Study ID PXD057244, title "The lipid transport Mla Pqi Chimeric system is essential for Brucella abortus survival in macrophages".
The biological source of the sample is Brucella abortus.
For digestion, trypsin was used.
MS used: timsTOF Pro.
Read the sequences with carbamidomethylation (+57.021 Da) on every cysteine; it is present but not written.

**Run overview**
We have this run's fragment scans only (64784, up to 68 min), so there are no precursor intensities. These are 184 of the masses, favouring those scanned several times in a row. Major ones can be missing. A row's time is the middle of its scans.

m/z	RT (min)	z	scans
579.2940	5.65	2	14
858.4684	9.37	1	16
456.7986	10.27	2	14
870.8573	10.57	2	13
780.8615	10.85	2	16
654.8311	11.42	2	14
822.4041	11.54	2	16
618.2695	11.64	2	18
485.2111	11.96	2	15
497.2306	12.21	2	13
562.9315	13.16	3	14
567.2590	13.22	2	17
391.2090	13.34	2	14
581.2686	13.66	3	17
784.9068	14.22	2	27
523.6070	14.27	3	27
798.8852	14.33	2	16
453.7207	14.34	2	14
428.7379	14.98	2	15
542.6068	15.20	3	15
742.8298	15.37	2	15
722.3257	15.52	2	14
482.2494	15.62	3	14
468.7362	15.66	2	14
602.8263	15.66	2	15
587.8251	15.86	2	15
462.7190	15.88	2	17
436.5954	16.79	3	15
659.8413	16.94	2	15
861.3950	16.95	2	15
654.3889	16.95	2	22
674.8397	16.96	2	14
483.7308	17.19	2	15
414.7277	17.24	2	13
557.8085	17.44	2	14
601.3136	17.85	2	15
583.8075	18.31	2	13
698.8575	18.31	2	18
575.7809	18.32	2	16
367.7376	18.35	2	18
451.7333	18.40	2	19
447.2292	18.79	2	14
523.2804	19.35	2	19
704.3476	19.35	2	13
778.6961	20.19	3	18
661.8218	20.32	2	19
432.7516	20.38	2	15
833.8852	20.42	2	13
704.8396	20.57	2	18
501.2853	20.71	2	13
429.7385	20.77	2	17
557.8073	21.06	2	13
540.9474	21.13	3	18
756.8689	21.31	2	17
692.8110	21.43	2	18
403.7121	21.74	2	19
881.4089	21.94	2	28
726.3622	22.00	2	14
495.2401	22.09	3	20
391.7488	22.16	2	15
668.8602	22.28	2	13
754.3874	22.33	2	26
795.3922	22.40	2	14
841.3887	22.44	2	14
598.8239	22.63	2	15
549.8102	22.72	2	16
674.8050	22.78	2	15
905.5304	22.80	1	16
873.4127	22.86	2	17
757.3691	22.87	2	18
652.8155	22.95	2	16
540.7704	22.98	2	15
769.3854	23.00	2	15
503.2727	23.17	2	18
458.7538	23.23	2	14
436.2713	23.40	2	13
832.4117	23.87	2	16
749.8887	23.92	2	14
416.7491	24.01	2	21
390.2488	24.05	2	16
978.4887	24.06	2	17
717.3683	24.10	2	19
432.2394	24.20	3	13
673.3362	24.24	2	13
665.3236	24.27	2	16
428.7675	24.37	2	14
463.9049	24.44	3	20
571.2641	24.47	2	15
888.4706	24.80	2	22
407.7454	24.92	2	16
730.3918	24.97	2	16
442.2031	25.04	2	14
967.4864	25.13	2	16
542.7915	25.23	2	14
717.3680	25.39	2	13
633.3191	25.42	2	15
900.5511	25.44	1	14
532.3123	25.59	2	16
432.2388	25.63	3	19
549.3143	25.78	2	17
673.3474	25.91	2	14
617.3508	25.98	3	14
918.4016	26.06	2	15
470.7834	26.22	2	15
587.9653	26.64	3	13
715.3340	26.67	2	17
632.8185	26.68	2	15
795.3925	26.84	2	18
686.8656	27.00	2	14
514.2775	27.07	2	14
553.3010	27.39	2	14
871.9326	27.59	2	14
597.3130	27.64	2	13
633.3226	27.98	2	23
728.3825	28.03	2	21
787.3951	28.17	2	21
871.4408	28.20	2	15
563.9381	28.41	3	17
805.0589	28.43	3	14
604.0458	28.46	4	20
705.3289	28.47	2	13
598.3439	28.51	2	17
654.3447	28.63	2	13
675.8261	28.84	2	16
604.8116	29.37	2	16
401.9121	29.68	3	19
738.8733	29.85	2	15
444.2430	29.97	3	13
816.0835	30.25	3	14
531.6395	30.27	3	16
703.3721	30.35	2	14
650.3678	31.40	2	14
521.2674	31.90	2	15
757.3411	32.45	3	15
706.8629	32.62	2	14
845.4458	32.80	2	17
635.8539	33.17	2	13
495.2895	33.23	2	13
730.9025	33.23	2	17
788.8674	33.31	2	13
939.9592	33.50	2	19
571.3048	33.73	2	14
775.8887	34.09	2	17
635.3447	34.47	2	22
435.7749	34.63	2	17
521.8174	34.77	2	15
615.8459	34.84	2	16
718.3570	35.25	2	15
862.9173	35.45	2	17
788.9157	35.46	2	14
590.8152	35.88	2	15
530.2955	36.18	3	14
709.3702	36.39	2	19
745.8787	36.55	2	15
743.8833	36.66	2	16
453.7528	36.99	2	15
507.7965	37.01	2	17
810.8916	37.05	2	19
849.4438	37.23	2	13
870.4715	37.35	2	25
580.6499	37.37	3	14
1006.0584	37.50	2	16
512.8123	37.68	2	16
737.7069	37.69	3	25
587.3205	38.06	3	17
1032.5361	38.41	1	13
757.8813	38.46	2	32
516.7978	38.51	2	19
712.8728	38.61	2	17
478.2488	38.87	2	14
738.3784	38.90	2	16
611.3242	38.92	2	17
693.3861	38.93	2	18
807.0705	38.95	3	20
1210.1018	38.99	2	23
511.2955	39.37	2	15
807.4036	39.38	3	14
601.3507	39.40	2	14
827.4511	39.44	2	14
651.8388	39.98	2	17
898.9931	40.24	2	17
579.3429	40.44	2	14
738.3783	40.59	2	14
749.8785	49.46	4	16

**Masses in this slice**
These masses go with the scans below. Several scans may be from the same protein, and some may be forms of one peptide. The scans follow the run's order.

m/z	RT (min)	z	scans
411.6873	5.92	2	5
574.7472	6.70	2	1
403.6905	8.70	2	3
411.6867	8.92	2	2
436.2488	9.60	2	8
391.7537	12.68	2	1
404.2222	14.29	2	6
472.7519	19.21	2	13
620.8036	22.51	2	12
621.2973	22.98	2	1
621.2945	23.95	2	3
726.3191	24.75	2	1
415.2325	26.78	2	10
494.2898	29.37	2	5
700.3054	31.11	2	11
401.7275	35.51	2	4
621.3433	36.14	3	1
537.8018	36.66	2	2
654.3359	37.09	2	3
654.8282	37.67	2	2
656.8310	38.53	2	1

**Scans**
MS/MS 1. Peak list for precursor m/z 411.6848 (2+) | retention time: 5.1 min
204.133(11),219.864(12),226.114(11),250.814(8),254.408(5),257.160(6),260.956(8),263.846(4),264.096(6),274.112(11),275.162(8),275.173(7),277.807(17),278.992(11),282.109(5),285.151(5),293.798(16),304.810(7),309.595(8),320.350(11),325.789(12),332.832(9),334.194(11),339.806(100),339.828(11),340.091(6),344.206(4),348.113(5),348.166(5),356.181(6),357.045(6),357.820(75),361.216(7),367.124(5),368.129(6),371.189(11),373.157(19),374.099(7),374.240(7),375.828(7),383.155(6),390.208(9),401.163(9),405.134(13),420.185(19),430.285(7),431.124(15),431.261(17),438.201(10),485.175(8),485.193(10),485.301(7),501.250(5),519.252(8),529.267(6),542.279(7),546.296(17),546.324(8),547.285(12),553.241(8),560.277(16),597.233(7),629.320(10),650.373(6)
Labelled peaks:
- y2 +GK, 204.133
- y3 +A, 275.173
- y4 +V, 374.240
- y5 +G, 431.261
- y6 +D, 546.296
- y3-H2O, 257.160
- y6-NH3, 529.267
- b3-H2O, 374.099
- b4-H2O, 431.124
ID: EM[Oxidation]DGVAGK (confidence 90%)

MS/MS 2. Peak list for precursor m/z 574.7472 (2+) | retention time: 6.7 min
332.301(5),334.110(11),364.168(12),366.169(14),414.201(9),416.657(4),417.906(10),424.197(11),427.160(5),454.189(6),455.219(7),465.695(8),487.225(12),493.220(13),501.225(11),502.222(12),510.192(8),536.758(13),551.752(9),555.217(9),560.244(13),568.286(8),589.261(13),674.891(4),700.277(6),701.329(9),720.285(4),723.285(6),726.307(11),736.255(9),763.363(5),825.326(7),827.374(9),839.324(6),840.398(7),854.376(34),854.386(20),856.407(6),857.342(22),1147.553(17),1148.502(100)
Labelled peaks:
- y3 +AFE, 366.169
- y5 +HG, 560.244
- y6 +C, 720.285
- y7 +H, 857.342
- y8²⁺ +K, 493.220
- b4, 589.261
- b5 +H, 726.307
- b7 +GA, 854.376
- b8²⁺ +F, 501.225
- y7-H2O, 839.324
- parent, 1148.502
ID: YKHCHGAFE (confidence 90%)

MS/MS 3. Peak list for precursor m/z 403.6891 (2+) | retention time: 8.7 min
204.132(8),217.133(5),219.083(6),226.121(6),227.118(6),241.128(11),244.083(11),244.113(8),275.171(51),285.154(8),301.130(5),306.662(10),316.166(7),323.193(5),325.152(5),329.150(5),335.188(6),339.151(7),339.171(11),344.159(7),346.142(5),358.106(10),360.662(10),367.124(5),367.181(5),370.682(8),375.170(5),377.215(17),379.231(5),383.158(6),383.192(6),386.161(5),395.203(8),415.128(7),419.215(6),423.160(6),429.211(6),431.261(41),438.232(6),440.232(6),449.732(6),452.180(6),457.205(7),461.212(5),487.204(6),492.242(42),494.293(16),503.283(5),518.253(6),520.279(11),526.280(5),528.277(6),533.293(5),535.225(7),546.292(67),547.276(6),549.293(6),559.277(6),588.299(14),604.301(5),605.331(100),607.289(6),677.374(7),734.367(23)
Relative to scan 1, the neutral mass is about 15.99 Da lighter. Shared peaks include scan 1's y2, y3, y5 and y6.
Labelled peaks:
- y2 +GK, 204.132
- y3 +A, 275.171
- y5 +GV, 431.261
- y6 +D, 546.292
- y7²⁺ +M, 339.171
- y6-H2O, 528.277
- b3-H2O, 358.106
- b4-H2O, 415.128
- GVAG internal, 285.154
ID: EMDGVAGK (confidence 99%)

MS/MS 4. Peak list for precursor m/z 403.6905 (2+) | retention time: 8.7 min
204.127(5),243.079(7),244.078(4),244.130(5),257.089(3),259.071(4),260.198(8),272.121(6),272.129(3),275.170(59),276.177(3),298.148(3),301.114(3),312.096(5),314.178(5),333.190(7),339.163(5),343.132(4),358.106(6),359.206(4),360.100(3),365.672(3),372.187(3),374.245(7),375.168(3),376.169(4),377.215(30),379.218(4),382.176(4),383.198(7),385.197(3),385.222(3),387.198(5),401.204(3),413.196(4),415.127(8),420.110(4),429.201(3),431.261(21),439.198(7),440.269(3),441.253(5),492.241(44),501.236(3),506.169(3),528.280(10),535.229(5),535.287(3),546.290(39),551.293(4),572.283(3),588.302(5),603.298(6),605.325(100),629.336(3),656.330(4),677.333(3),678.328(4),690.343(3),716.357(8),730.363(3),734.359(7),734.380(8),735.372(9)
Same precursor as scan 3 and at about the same time. Recurring here: that scan's y3, y5, y6 and y7²⁺.
Labelled peaks:
- y3 +AGK, 275.170
- y4 +V, 374.245
- y5 +G, 431.261
- y6 +D, 546.290
- y7 +M, 677.333
- y7²⁺, 339.163
- y6-H2O, 528.280
- b2-H2O, 243.079
- b3-H2O, 358.106
- b4-H2O, 415.127
ID: EMDGVAGK (confidence 99%)
Probably co-isolated: AELDTTR, charge 2, m/z 403.21; its peaks: y3 377.215, b4 429.201, y4 492.241, y5 605.325

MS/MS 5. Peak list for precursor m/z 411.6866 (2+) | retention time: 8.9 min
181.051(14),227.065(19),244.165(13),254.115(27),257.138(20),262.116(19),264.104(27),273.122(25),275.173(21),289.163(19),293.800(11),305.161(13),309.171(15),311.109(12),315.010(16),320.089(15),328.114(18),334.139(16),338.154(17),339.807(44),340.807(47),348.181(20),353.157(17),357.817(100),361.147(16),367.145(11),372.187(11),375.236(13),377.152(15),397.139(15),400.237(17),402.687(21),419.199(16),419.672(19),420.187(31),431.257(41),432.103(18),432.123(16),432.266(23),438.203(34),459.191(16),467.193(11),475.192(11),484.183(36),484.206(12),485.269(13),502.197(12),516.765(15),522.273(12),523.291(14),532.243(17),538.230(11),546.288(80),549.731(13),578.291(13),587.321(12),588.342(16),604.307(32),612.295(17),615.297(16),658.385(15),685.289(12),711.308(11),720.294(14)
The same precursor as scan 1, but 4 min later. The peaks in common include scan 1's y3, y5 and y6.
Labelled peaks:
- y3 +AGK, 275.173
- y5 +GV, 431.257
- y6 +D, 546.288
- y7-H2O²⁺, 338.154
- b3-CH4SO, 328.114
- b5-CH4SO, 484.206
- parent-H2O²⁺, 402.687
ID: EM[Oxidation]DGVAGK (confidence 90%)

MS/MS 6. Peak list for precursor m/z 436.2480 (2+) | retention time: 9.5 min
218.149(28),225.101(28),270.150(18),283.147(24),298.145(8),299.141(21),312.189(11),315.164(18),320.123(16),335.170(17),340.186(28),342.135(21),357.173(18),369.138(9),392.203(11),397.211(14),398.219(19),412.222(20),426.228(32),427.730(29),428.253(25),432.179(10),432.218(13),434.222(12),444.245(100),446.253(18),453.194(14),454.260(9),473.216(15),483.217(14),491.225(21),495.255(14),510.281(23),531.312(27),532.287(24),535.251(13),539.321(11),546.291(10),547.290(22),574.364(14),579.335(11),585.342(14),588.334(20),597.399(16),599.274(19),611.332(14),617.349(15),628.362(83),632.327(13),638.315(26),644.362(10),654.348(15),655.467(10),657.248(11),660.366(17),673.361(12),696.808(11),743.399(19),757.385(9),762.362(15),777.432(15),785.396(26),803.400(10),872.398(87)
Labelled peaks:
- y2 +AK, 218.149
- y4 +PE, 444.245
- y6 +AL, 628.362
- y7 +D, 743.399
- b3 +KDA, 315.164
- b4 +L, 428.253
- b6 +PE, 654.348
- y4-H2O, 426.228
- y5-H2O, 539.321
- y6-NH3, 611.332
- b3-NH3, 298.145
- parent-NH3²⁺, 427.730
- LPE internal, 340.186
- DALP internal, 397.211
ID: KDALPEAK (confidence 98%)

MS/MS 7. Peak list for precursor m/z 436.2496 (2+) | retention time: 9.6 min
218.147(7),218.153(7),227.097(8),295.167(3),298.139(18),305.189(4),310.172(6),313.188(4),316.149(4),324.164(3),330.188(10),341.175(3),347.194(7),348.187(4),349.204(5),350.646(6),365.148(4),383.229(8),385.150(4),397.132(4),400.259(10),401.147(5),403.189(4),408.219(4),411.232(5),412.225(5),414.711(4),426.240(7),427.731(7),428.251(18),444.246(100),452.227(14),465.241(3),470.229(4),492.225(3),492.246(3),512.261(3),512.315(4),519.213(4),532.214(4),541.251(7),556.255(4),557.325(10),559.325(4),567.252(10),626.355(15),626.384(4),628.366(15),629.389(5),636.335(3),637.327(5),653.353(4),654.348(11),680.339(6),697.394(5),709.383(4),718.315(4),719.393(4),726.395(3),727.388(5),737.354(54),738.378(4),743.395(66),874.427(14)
Same precursor as scan 6 and at about the same time. Shared peaks include scan 6's b4, b6, y2, y4, y6 and y7.
Labelled peaks:
- y2 +AK, 218.147
- y3 +E, 347.194
- y4 +P, 444.246
- y5 +L, 557.325
- y6 +A, 628.366
- y7 +D, 743.395
- b4, 428.251
- b6 +PE, 654.348
- y4-H2O, 426.240
- b3-NH3, 298.139
- b6-H2O, 636.335
- b6-NH3, 637.327
- a6, 626.355
- parent-NH3²⁺, 427.731
ID: KDALPEAK (confidence 99%)

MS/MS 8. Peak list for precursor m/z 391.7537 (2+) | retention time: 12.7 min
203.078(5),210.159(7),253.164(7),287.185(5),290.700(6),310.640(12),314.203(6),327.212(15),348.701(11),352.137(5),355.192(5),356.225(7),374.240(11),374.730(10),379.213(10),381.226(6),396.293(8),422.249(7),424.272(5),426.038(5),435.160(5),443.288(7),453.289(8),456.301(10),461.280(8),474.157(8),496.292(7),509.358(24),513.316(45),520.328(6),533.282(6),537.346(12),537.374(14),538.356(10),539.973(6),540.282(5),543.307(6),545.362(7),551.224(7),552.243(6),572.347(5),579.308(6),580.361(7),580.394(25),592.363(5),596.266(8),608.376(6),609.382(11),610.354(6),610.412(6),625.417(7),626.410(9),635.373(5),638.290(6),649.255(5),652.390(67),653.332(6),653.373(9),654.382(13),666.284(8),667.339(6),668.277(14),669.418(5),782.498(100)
Labelled peaks:
- y4, 456.301
- y5 +G, 513.316
- y6 +R, 669.418
- b3 +IRG, 327.212
- b4 +P, 424.272
- b5 +L, 537.346
- y5-NH3, 496.292
- y6-NH3, 652.390
- b2-NH3, 253.164
- b5-NH3, 520.328
- a5, 509.358
- parent, 782.498
ID: IRGPLAR (confidence 99%)

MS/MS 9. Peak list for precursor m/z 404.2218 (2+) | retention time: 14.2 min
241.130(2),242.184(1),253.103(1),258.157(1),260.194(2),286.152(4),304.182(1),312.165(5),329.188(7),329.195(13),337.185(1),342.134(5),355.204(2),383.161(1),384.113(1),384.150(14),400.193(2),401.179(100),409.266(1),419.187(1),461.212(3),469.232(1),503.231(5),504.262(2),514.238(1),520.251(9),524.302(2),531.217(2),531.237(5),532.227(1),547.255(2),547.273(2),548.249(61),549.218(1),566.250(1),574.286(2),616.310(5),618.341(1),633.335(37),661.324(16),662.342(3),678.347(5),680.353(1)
Labelled peaks: none made
ID: unknown

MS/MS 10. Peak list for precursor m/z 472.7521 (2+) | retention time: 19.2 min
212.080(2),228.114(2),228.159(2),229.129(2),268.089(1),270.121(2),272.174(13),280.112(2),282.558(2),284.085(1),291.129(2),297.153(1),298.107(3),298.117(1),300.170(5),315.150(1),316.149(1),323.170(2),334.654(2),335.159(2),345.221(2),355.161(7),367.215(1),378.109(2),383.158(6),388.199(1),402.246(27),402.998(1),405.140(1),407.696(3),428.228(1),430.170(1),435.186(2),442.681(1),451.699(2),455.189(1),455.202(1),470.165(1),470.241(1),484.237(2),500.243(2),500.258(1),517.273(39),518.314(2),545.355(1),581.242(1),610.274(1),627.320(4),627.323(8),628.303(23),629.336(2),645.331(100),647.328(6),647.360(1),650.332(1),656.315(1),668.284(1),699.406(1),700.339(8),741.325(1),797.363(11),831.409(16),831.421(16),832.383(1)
Labelled peaks: none made
ID: unknown

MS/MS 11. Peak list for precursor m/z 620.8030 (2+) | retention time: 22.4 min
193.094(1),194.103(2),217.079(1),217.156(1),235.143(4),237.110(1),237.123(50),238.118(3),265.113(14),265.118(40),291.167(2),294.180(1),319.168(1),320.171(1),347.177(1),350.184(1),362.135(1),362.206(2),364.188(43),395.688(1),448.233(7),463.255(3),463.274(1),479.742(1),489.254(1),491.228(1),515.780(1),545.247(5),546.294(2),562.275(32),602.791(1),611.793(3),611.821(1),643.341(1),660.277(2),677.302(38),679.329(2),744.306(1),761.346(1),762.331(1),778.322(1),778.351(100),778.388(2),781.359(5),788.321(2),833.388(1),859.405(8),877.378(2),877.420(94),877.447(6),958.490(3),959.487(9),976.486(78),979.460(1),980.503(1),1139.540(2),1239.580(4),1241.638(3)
Labelled peaks:
- y3 +CIR, 448.233
- y4 +N, 562.275
- y5 +D, 677.302
- y6 +T, 778.351
- y7 +V, 877.420
- y8 +V, 976.486
- y9 +Y, 1139.540
- b2 +TY, 265.118
- b3 +V, 364.188
- b4 +V, 463.255
- b6 +TD, 679.329
- y4-NH3, 545.247
- y5-NH3, 660.277
- y7-H2O, 859.405
- y8-H2O²⁺, 479.742
- b5-H2O, 546.294
- a2, 237.123
- parent-H2O²⁺, 611.793
- YVV internal, 362.206
ID: TYVVTDNCIR (confidence 99%)

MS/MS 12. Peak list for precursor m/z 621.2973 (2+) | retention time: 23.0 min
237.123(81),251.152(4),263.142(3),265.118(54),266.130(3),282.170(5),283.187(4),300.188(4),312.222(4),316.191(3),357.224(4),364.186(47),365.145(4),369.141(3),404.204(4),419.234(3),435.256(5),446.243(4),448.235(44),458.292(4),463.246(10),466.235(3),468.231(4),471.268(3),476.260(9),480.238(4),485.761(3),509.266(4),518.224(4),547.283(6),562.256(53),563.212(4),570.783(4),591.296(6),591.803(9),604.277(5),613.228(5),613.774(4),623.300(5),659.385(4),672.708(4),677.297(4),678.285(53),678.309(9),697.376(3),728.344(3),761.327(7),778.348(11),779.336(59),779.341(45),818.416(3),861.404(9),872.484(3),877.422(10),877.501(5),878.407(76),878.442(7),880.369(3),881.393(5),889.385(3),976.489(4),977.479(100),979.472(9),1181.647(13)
Relative to scan 11, the neutral mass is about 0.99 Da heavier. Recurring here: scan 11's b2, b3, b4 and y3. Shifted by that mass: scan 11's y5 to 678.285, y6 to 779.336, y7 to 878.407, y8 to 977.479.
Labelled peaks:
- y3 +CIR, 448.235
- y5 +DN[Deamidated], 678.285
- y6 +T, 779.336
- y7 +V, 878.407
- y8 +V, 977.479
- b2 +TY, 265.118
- b3 +V, 364.186
- b4 +V, 463.246
- y6-H2O, 761.327
- y8-H2O²⁺, 480.238
- y9-NH3²⁺, 562.256
- a2, 237.123
ID: TYVVTDN[Deamidated]CIR (confidence 98%)

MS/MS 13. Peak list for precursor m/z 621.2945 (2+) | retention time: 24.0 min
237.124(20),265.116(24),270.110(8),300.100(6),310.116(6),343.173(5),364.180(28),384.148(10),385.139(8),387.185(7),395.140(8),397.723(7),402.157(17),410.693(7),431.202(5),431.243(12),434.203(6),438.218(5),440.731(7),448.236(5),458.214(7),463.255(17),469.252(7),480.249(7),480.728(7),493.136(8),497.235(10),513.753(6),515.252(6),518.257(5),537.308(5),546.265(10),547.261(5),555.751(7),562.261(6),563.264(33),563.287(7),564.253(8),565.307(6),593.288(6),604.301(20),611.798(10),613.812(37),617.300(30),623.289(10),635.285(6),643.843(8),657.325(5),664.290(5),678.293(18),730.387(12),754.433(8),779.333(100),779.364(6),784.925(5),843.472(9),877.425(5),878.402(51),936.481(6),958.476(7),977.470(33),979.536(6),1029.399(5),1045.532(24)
Same precursor as scan 12. Recurring here: that scan's b2, b3, b4, y3, y5, y6, y7 and y8.
Labelled peaks:
- y3 +CIR, 448.236
- y4 +N[Deamidated], 563.264
- y5 +D, 678.293
- y6 +T, 779.333
- y7 +V, 878.402
- y8 +V, 977.470
- b2 +TY, 265.116
- b3 +V, 364.180
- b4 +V, 463.255
- y3-NH3, 431.202
- y8-NH3²⁺, 480.728
- y9-NH3²⁺, 562.261
- a2, 237.124
ID: TYVVTDN[Deamidated]CIR (confidence 99%)

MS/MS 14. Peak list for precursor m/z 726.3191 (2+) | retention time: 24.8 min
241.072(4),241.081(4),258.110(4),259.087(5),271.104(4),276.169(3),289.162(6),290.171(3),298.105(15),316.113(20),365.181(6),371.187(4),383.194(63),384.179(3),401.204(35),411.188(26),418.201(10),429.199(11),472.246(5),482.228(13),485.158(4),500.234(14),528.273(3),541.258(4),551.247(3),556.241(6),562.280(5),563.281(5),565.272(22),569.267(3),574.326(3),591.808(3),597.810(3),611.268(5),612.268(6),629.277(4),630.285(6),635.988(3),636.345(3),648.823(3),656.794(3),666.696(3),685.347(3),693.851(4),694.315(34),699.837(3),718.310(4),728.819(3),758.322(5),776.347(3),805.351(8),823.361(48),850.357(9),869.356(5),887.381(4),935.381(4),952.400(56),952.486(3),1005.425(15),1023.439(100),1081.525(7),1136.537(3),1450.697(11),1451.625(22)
Labelled peaks:
- y2 +NR, 289.162
- y3 +E, 418.201
- y4 +F, 565.272
- y5 +E, 694.315
- y6 +E, 823.361
- y7 +E, 952.400
- y8 +A, 1023.439
- b3 +EEG, 316.113
- b4 +I, 429.199
- b5 +A, 500.234
- b6 +E, 629.277
- b7 +E, 758.322
- y6-H2O, 805.351
- y7-NH3, 935.381
- y8-H2O, 1005.425
- b2-H2O, 241.081
- b3-H2O, 298.105
- b4-H2O, 411.188
- b5-H2O, 482.228
- b6-H2O, 611.268
- b8-H2O, 869.356
- a4, 401.204
- parent, 1451.625
ID: EEGIAEEEFENR (confidence 99%)

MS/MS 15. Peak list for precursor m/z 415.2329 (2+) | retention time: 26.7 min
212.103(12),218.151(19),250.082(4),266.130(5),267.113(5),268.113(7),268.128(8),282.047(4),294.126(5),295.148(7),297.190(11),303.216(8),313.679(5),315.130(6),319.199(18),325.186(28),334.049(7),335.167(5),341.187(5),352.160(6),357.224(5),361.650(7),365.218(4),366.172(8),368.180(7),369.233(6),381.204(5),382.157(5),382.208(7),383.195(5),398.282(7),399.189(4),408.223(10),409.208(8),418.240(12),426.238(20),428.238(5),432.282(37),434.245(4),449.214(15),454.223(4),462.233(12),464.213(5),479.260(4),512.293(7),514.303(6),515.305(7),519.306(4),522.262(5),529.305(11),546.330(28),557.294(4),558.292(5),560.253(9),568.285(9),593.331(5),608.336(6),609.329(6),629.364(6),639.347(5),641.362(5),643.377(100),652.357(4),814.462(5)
Labelled peaks:
- y2 +AK, 218.151
- y3 +T, 319.199
- y4 +I, 432.282
- y5 +N, 546.330
- y6 +P, 643.377
- y5-NH3, 529.305
- y6-NH3²⁺, 313.679
- b2-H2O, 266.130
- PNI internal, 325.186
- PNIT internal, 426.238
ID: WPNITAK (confidence 99%)

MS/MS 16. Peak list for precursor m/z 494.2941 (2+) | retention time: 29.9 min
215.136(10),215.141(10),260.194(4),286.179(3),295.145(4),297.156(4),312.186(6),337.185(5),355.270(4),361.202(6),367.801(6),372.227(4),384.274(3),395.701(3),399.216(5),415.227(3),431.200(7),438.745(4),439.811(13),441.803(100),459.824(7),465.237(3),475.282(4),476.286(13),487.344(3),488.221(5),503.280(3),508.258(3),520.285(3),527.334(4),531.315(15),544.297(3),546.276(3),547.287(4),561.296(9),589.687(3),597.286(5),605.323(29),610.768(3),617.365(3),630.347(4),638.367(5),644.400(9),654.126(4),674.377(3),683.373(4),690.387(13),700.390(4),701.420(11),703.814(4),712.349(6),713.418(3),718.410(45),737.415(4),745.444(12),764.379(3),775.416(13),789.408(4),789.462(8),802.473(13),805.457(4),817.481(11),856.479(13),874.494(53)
Labelled peaks:
- y4, 476.286
- y5 +E, 605.323
- y6 +L, 718.410
- y7 +V, 817.481
- y8 +G, 874.494
- b7, 700.390
- y3-NH3, 372.227
- y8-H2O, 856.479
ID: IGVLESTIR (confidence 99%)

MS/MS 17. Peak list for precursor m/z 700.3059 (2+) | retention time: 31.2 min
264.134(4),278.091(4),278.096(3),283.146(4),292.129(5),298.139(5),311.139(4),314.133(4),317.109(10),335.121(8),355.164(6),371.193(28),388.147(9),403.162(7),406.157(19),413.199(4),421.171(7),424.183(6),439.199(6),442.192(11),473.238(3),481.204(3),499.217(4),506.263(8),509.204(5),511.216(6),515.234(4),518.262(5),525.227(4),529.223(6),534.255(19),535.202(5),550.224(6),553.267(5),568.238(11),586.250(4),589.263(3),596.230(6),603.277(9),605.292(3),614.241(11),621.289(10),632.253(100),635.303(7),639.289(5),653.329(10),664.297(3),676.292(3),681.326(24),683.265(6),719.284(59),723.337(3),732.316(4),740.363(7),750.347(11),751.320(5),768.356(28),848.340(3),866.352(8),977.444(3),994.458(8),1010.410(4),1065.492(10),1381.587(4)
Labelled peaks:
- y3 +SGD, 278.096
- y4 +G, 335.121
- y5 +A, 406.157
- y6 +E, 535.202
- y7 +P, 632.253
- y8 +S, 719.284
- y9 +F, 866.352
- b3 +LEQ, 371.193
- b4 +Y, 534.255
- b5 +F, 681.326
- b6 +S, 768.356
- b8 +PE, 994.458
- b9 +A, 1065.492
- y4-H2O, 317.109
- y5-H2O, 388.147
- y7-H2O, 614.241
- y9-H2O, 848.340
- b5-NH3, 664.297
- b6-H2O, 750.347
- b6-NH3, 751.320
- a4, 506.263
- a5, 653.329
- a6, 740.363
- QY-CO internal, 264.134
- YF-CO internal, 283.146
- QY internal, 292.129
- PEA internal, 298.139
- YF internal, 311.139
- SPE internal, 314.133
- PEAG internal, 355.164
- EQY-H2O internal, 403.162
- EQY internal, 421.171
- QYF internal, 439.199
- PEAGS internal, 442.192
- PEAGSG internal, 499.217
- EQYF internal, 568.238
ID: LEQYFSPEAGSGD (confidence 99%)

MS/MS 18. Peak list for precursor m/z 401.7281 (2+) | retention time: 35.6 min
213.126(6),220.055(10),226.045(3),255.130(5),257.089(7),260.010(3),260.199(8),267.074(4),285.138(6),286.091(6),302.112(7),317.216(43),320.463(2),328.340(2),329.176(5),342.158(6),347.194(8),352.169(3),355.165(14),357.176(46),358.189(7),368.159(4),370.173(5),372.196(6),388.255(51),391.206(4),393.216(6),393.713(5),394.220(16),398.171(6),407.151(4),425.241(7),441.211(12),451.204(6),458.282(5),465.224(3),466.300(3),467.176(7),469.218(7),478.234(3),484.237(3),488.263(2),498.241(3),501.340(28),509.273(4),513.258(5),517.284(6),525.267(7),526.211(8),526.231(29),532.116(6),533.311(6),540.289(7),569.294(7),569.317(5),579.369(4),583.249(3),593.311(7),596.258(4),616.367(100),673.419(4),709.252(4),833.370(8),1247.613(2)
Labelled peaks:
- y2 +LK, 260.199
- y3 +G, 317.216
- y4 +A, 388.255
- y5 +I, 501.340
- y6 +D, 616.367
- b2 +WD, 302.112
- parent-NH3²⁺, 393.216
- DIAG internal, 357.176
ID: WDIAGLK (confidence 99%)

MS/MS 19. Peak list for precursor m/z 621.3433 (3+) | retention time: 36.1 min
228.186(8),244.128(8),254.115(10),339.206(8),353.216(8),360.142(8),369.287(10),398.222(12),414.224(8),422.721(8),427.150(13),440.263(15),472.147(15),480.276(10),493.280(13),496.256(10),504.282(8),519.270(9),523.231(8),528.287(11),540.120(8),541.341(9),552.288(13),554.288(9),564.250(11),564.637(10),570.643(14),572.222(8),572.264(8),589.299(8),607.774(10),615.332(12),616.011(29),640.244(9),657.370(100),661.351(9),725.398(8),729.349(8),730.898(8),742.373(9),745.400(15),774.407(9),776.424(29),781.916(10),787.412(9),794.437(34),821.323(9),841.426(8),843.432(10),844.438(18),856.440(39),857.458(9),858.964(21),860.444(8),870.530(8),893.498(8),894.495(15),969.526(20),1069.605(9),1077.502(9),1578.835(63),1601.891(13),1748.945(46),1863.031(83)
Labelled peaks:
- y5, 657.370
- y6 +H, 794.437
- y7 +V, 893.498
- y11²⁺, 661.351
- y13 +KE, 1578.835
- y15 +GL, 1748.945
- b5, 541.341
- b8 +DEA, 856.440
- b9 +I, 969.526
- b14, 1601.891
- y2-NH3, 244.128
- parent-H2O³⁺, 615.332
ID: LGLKEDEAIVHPWINK (confidence 99%)

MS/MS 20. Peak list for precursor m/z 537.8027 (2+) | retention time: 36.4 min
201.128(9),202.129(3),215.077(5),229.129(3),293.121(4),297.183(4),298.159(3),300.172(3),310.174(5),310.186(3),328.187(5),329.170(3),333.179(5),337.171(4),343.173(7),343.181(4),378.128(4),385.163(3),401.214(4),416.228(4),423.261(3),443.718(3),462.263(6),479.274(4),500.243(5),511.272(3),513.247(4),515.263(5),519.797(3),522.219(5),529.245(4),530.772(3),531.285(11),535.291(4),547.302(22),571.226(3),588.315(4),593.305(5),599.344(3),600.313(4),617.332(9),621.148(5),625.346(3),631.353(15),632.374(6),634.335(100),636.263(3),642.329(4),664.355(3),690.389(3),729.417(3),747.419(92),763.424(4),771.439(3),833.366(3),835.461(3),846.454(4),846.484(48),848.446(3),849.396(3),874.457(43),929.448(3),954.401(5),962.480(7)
Labelled peaks:
- y4, 547.302
- y5 +S, 634.335
- y6 +I, 747.419
- y7 +V, 846.484
- b3 +EVV, 328.187
- b3-H2O, 310.174
- b4-H2O, 423.261
ID: EVVISQLMR (confidence 99%)

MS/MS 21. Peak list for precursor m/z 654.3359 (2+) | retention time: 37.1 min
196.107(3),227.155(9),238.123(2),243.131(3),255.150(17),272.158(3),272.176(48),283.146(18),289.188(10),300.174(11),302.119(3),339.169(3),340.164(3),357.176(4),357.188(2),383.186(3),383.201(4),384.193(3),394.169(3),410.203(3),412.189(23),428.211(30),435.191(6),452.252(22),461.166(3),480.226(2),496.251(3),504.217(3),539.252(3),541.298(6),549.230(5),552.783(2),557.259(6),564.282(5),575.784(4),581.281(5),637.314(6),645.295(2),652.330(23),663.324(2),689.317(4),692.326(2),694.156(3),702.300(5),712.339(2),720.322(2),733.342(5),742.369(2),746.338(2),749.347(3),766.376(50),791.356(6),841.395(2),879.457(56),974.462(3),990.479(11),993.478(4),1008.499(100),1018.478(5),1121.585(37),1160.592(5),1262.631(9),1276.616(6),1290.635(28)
Labelled peaks:
- y3 +AAK, 289.188
- y4 +Y, 452.252
- y6 +AE, 652.330
- y7 +N, 766.376
- y8 +L, 879.457
- y9 +E, 1008.499
- y10 +L, 1121.585
- b2 +WL, 300.174
- y3-NH3, 272.158
- y7-NH3, 749.347
- y9-H2O, 990.479
- y10-NH3²⁺, 552.783
- a2, 272.176
- ELN-H2O internal, 339.169
- ELN internal, 357.176
- AEYA internal, 435.191
ID: WLELNAEYAAK (confidence 99%)

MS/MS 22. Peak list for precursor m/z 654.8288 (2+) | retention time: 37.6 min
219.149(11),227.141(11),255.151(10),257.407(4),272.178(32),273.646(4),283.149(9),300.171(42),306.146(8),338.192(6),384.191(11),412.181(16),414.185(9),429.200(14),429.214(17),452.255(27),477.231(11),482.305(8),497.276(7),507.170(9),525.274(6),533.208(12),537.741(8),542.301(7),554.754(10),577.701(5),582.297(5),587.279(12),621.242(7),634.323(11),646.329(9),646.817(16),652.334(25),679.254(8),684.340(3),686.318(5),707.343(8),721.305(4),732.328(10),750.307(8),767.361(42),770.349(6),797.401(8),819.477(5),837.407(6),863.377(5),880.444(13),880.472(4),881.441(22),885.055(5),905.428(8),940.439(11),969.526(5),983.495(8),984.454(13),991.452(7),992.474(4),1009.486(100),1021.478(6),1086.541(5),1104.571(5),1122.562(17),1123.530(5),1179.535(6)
Compared with scan 21, the neutral mass is about 0.99 Da heavier. Shared peaks include that scan's b2, y4 and y6. Shifted by that mass: that scan's y7 to 767.361, y8 to 880.444, y9 to 1009.486, y10 to 1122.562.
Labelled peaks:
- y4, 452.255
- y6 +AE, 652.334
- y7 +N[Deamidated], 767.361
- y8 +L, 880.444
- y9 +E, 1009.486
- y10 +L, 1122.562
- b2 +WL, 300.171
- b3 +E, 429.214
- b4 +L, 542.301
- y6-H2O, 634.323
- y9-NH3, 992.474
- y10-H2O, 1104.571
- a2, 272.178
- YAA internal, 306.146
- ELN[Deamidated]A internal, 429.200
ID: WLELN[Deamidated]AEYAAK (confidence 99%)

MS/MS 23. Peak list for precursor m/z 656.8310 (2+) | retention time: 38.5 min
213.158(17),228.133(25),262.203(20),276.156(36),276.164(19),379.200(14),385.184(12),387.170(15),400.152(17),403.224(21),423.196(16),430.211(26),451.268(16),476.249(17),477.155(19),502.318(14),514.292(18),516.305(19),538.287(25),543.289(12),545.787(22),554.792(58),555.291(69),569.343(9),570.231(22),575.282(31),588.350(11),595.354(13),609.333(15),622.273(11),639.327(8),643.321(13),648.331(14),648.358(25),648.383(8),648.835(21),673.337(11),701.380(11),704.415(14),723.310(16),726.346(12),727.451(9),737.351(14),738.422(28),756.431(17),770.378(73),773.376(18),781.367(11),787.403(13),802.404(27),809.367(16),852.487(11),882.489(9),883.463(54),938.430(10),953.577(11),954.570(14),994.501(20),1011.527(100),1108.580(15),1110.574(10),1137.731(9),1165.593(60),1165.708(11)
Labelled peaks:
- y2 +EK, 276.156
- y4 +YV, 538.287
- y5 +T, 639.327
- y6 +M, 770.378
- y7 +I, 883.463
- y8 +Q, 1011.527
- y9 +P, 1108.580
- y9²⁺, 554.792
- y10 +G, 1165.593
- b4, 430.211
- b5 +I, 543.289
- b8 +MTY, 938.430
- y8-NH3, 994.501
- y9-H2O²⁺, 545.787
- parent-NH3²⁺, 648.331
- y9²⁺ iso1, 555.291
- parent-NH3²⁺ iso1, 648.835
ID: FGPQIMTYVEK (confidence 99%)

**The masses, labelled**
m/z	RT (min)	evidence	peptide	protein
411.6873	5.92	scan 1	EM[Oxidation]DGVAGK	fdxA
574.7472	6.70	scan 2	YKHCHGAFE	secA
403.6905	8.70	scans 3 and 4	EMDGVAGK	fdxA
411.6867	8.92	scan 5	EM[Oxidation]DGVAGK	fdxA
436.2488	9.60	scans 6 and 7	KDALPEAK	fdxA
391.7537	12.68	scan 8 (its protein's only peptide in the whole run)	IRGPLAR	DUF374 domain-containing protein (Q579N1) (rests on one peptide)
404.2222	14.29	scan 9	unknown	-
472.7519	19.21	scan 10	unknown	-
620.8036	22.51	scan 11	TYVVTDNCIR	fdxA
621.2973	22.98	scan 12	TYVVTDN[Deamidated]CIR	fdxA
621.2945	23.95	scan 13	TYVVTDN[Deamidated]CIR	fdxA
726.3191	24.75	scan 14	EEGIAEEEFENR	secA
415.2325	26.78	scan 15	WPNITAK	fdxA
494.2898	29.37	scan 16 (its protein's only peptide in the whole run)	IGVLESTIR	Methionine-gamma-lyase, hypothetical (Q57AT7) (rests on one peptide)
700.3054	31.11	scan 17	LEQYFSPEAGSGD	fdxA
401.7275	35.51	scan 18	WDIAGLK	secA
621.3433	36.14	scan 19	LGLKEDEAIVHPWINK	secA
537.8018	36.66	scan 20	EVVISQLMR	secA
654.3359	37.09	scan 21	WLELNAEYAAK	fdxA
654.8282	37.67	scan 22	WLELN[Deamidated]AEYAAK	fdxA
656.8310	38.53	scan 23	FGPQIMTYVEK	secA

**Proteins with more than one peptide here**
- Scans 1, 3, 4, 5, 6, 7, 11, 12, 13, 15, 17, 21 and 22: 6 peptides of Ferredoxin (fdxA, Q57BB5). These scans cover residues 2-11 and 66-112 of its 112 residues.
- Scans 2, 14, 18, 19, 20 and 23: 6 peptides of Protein translocase subunit SecA (secA, Q57AV4). These scans cover residues 606-621, 697-703, 722-733, 749-759, 815-823 and 898-906 of its 906 residues.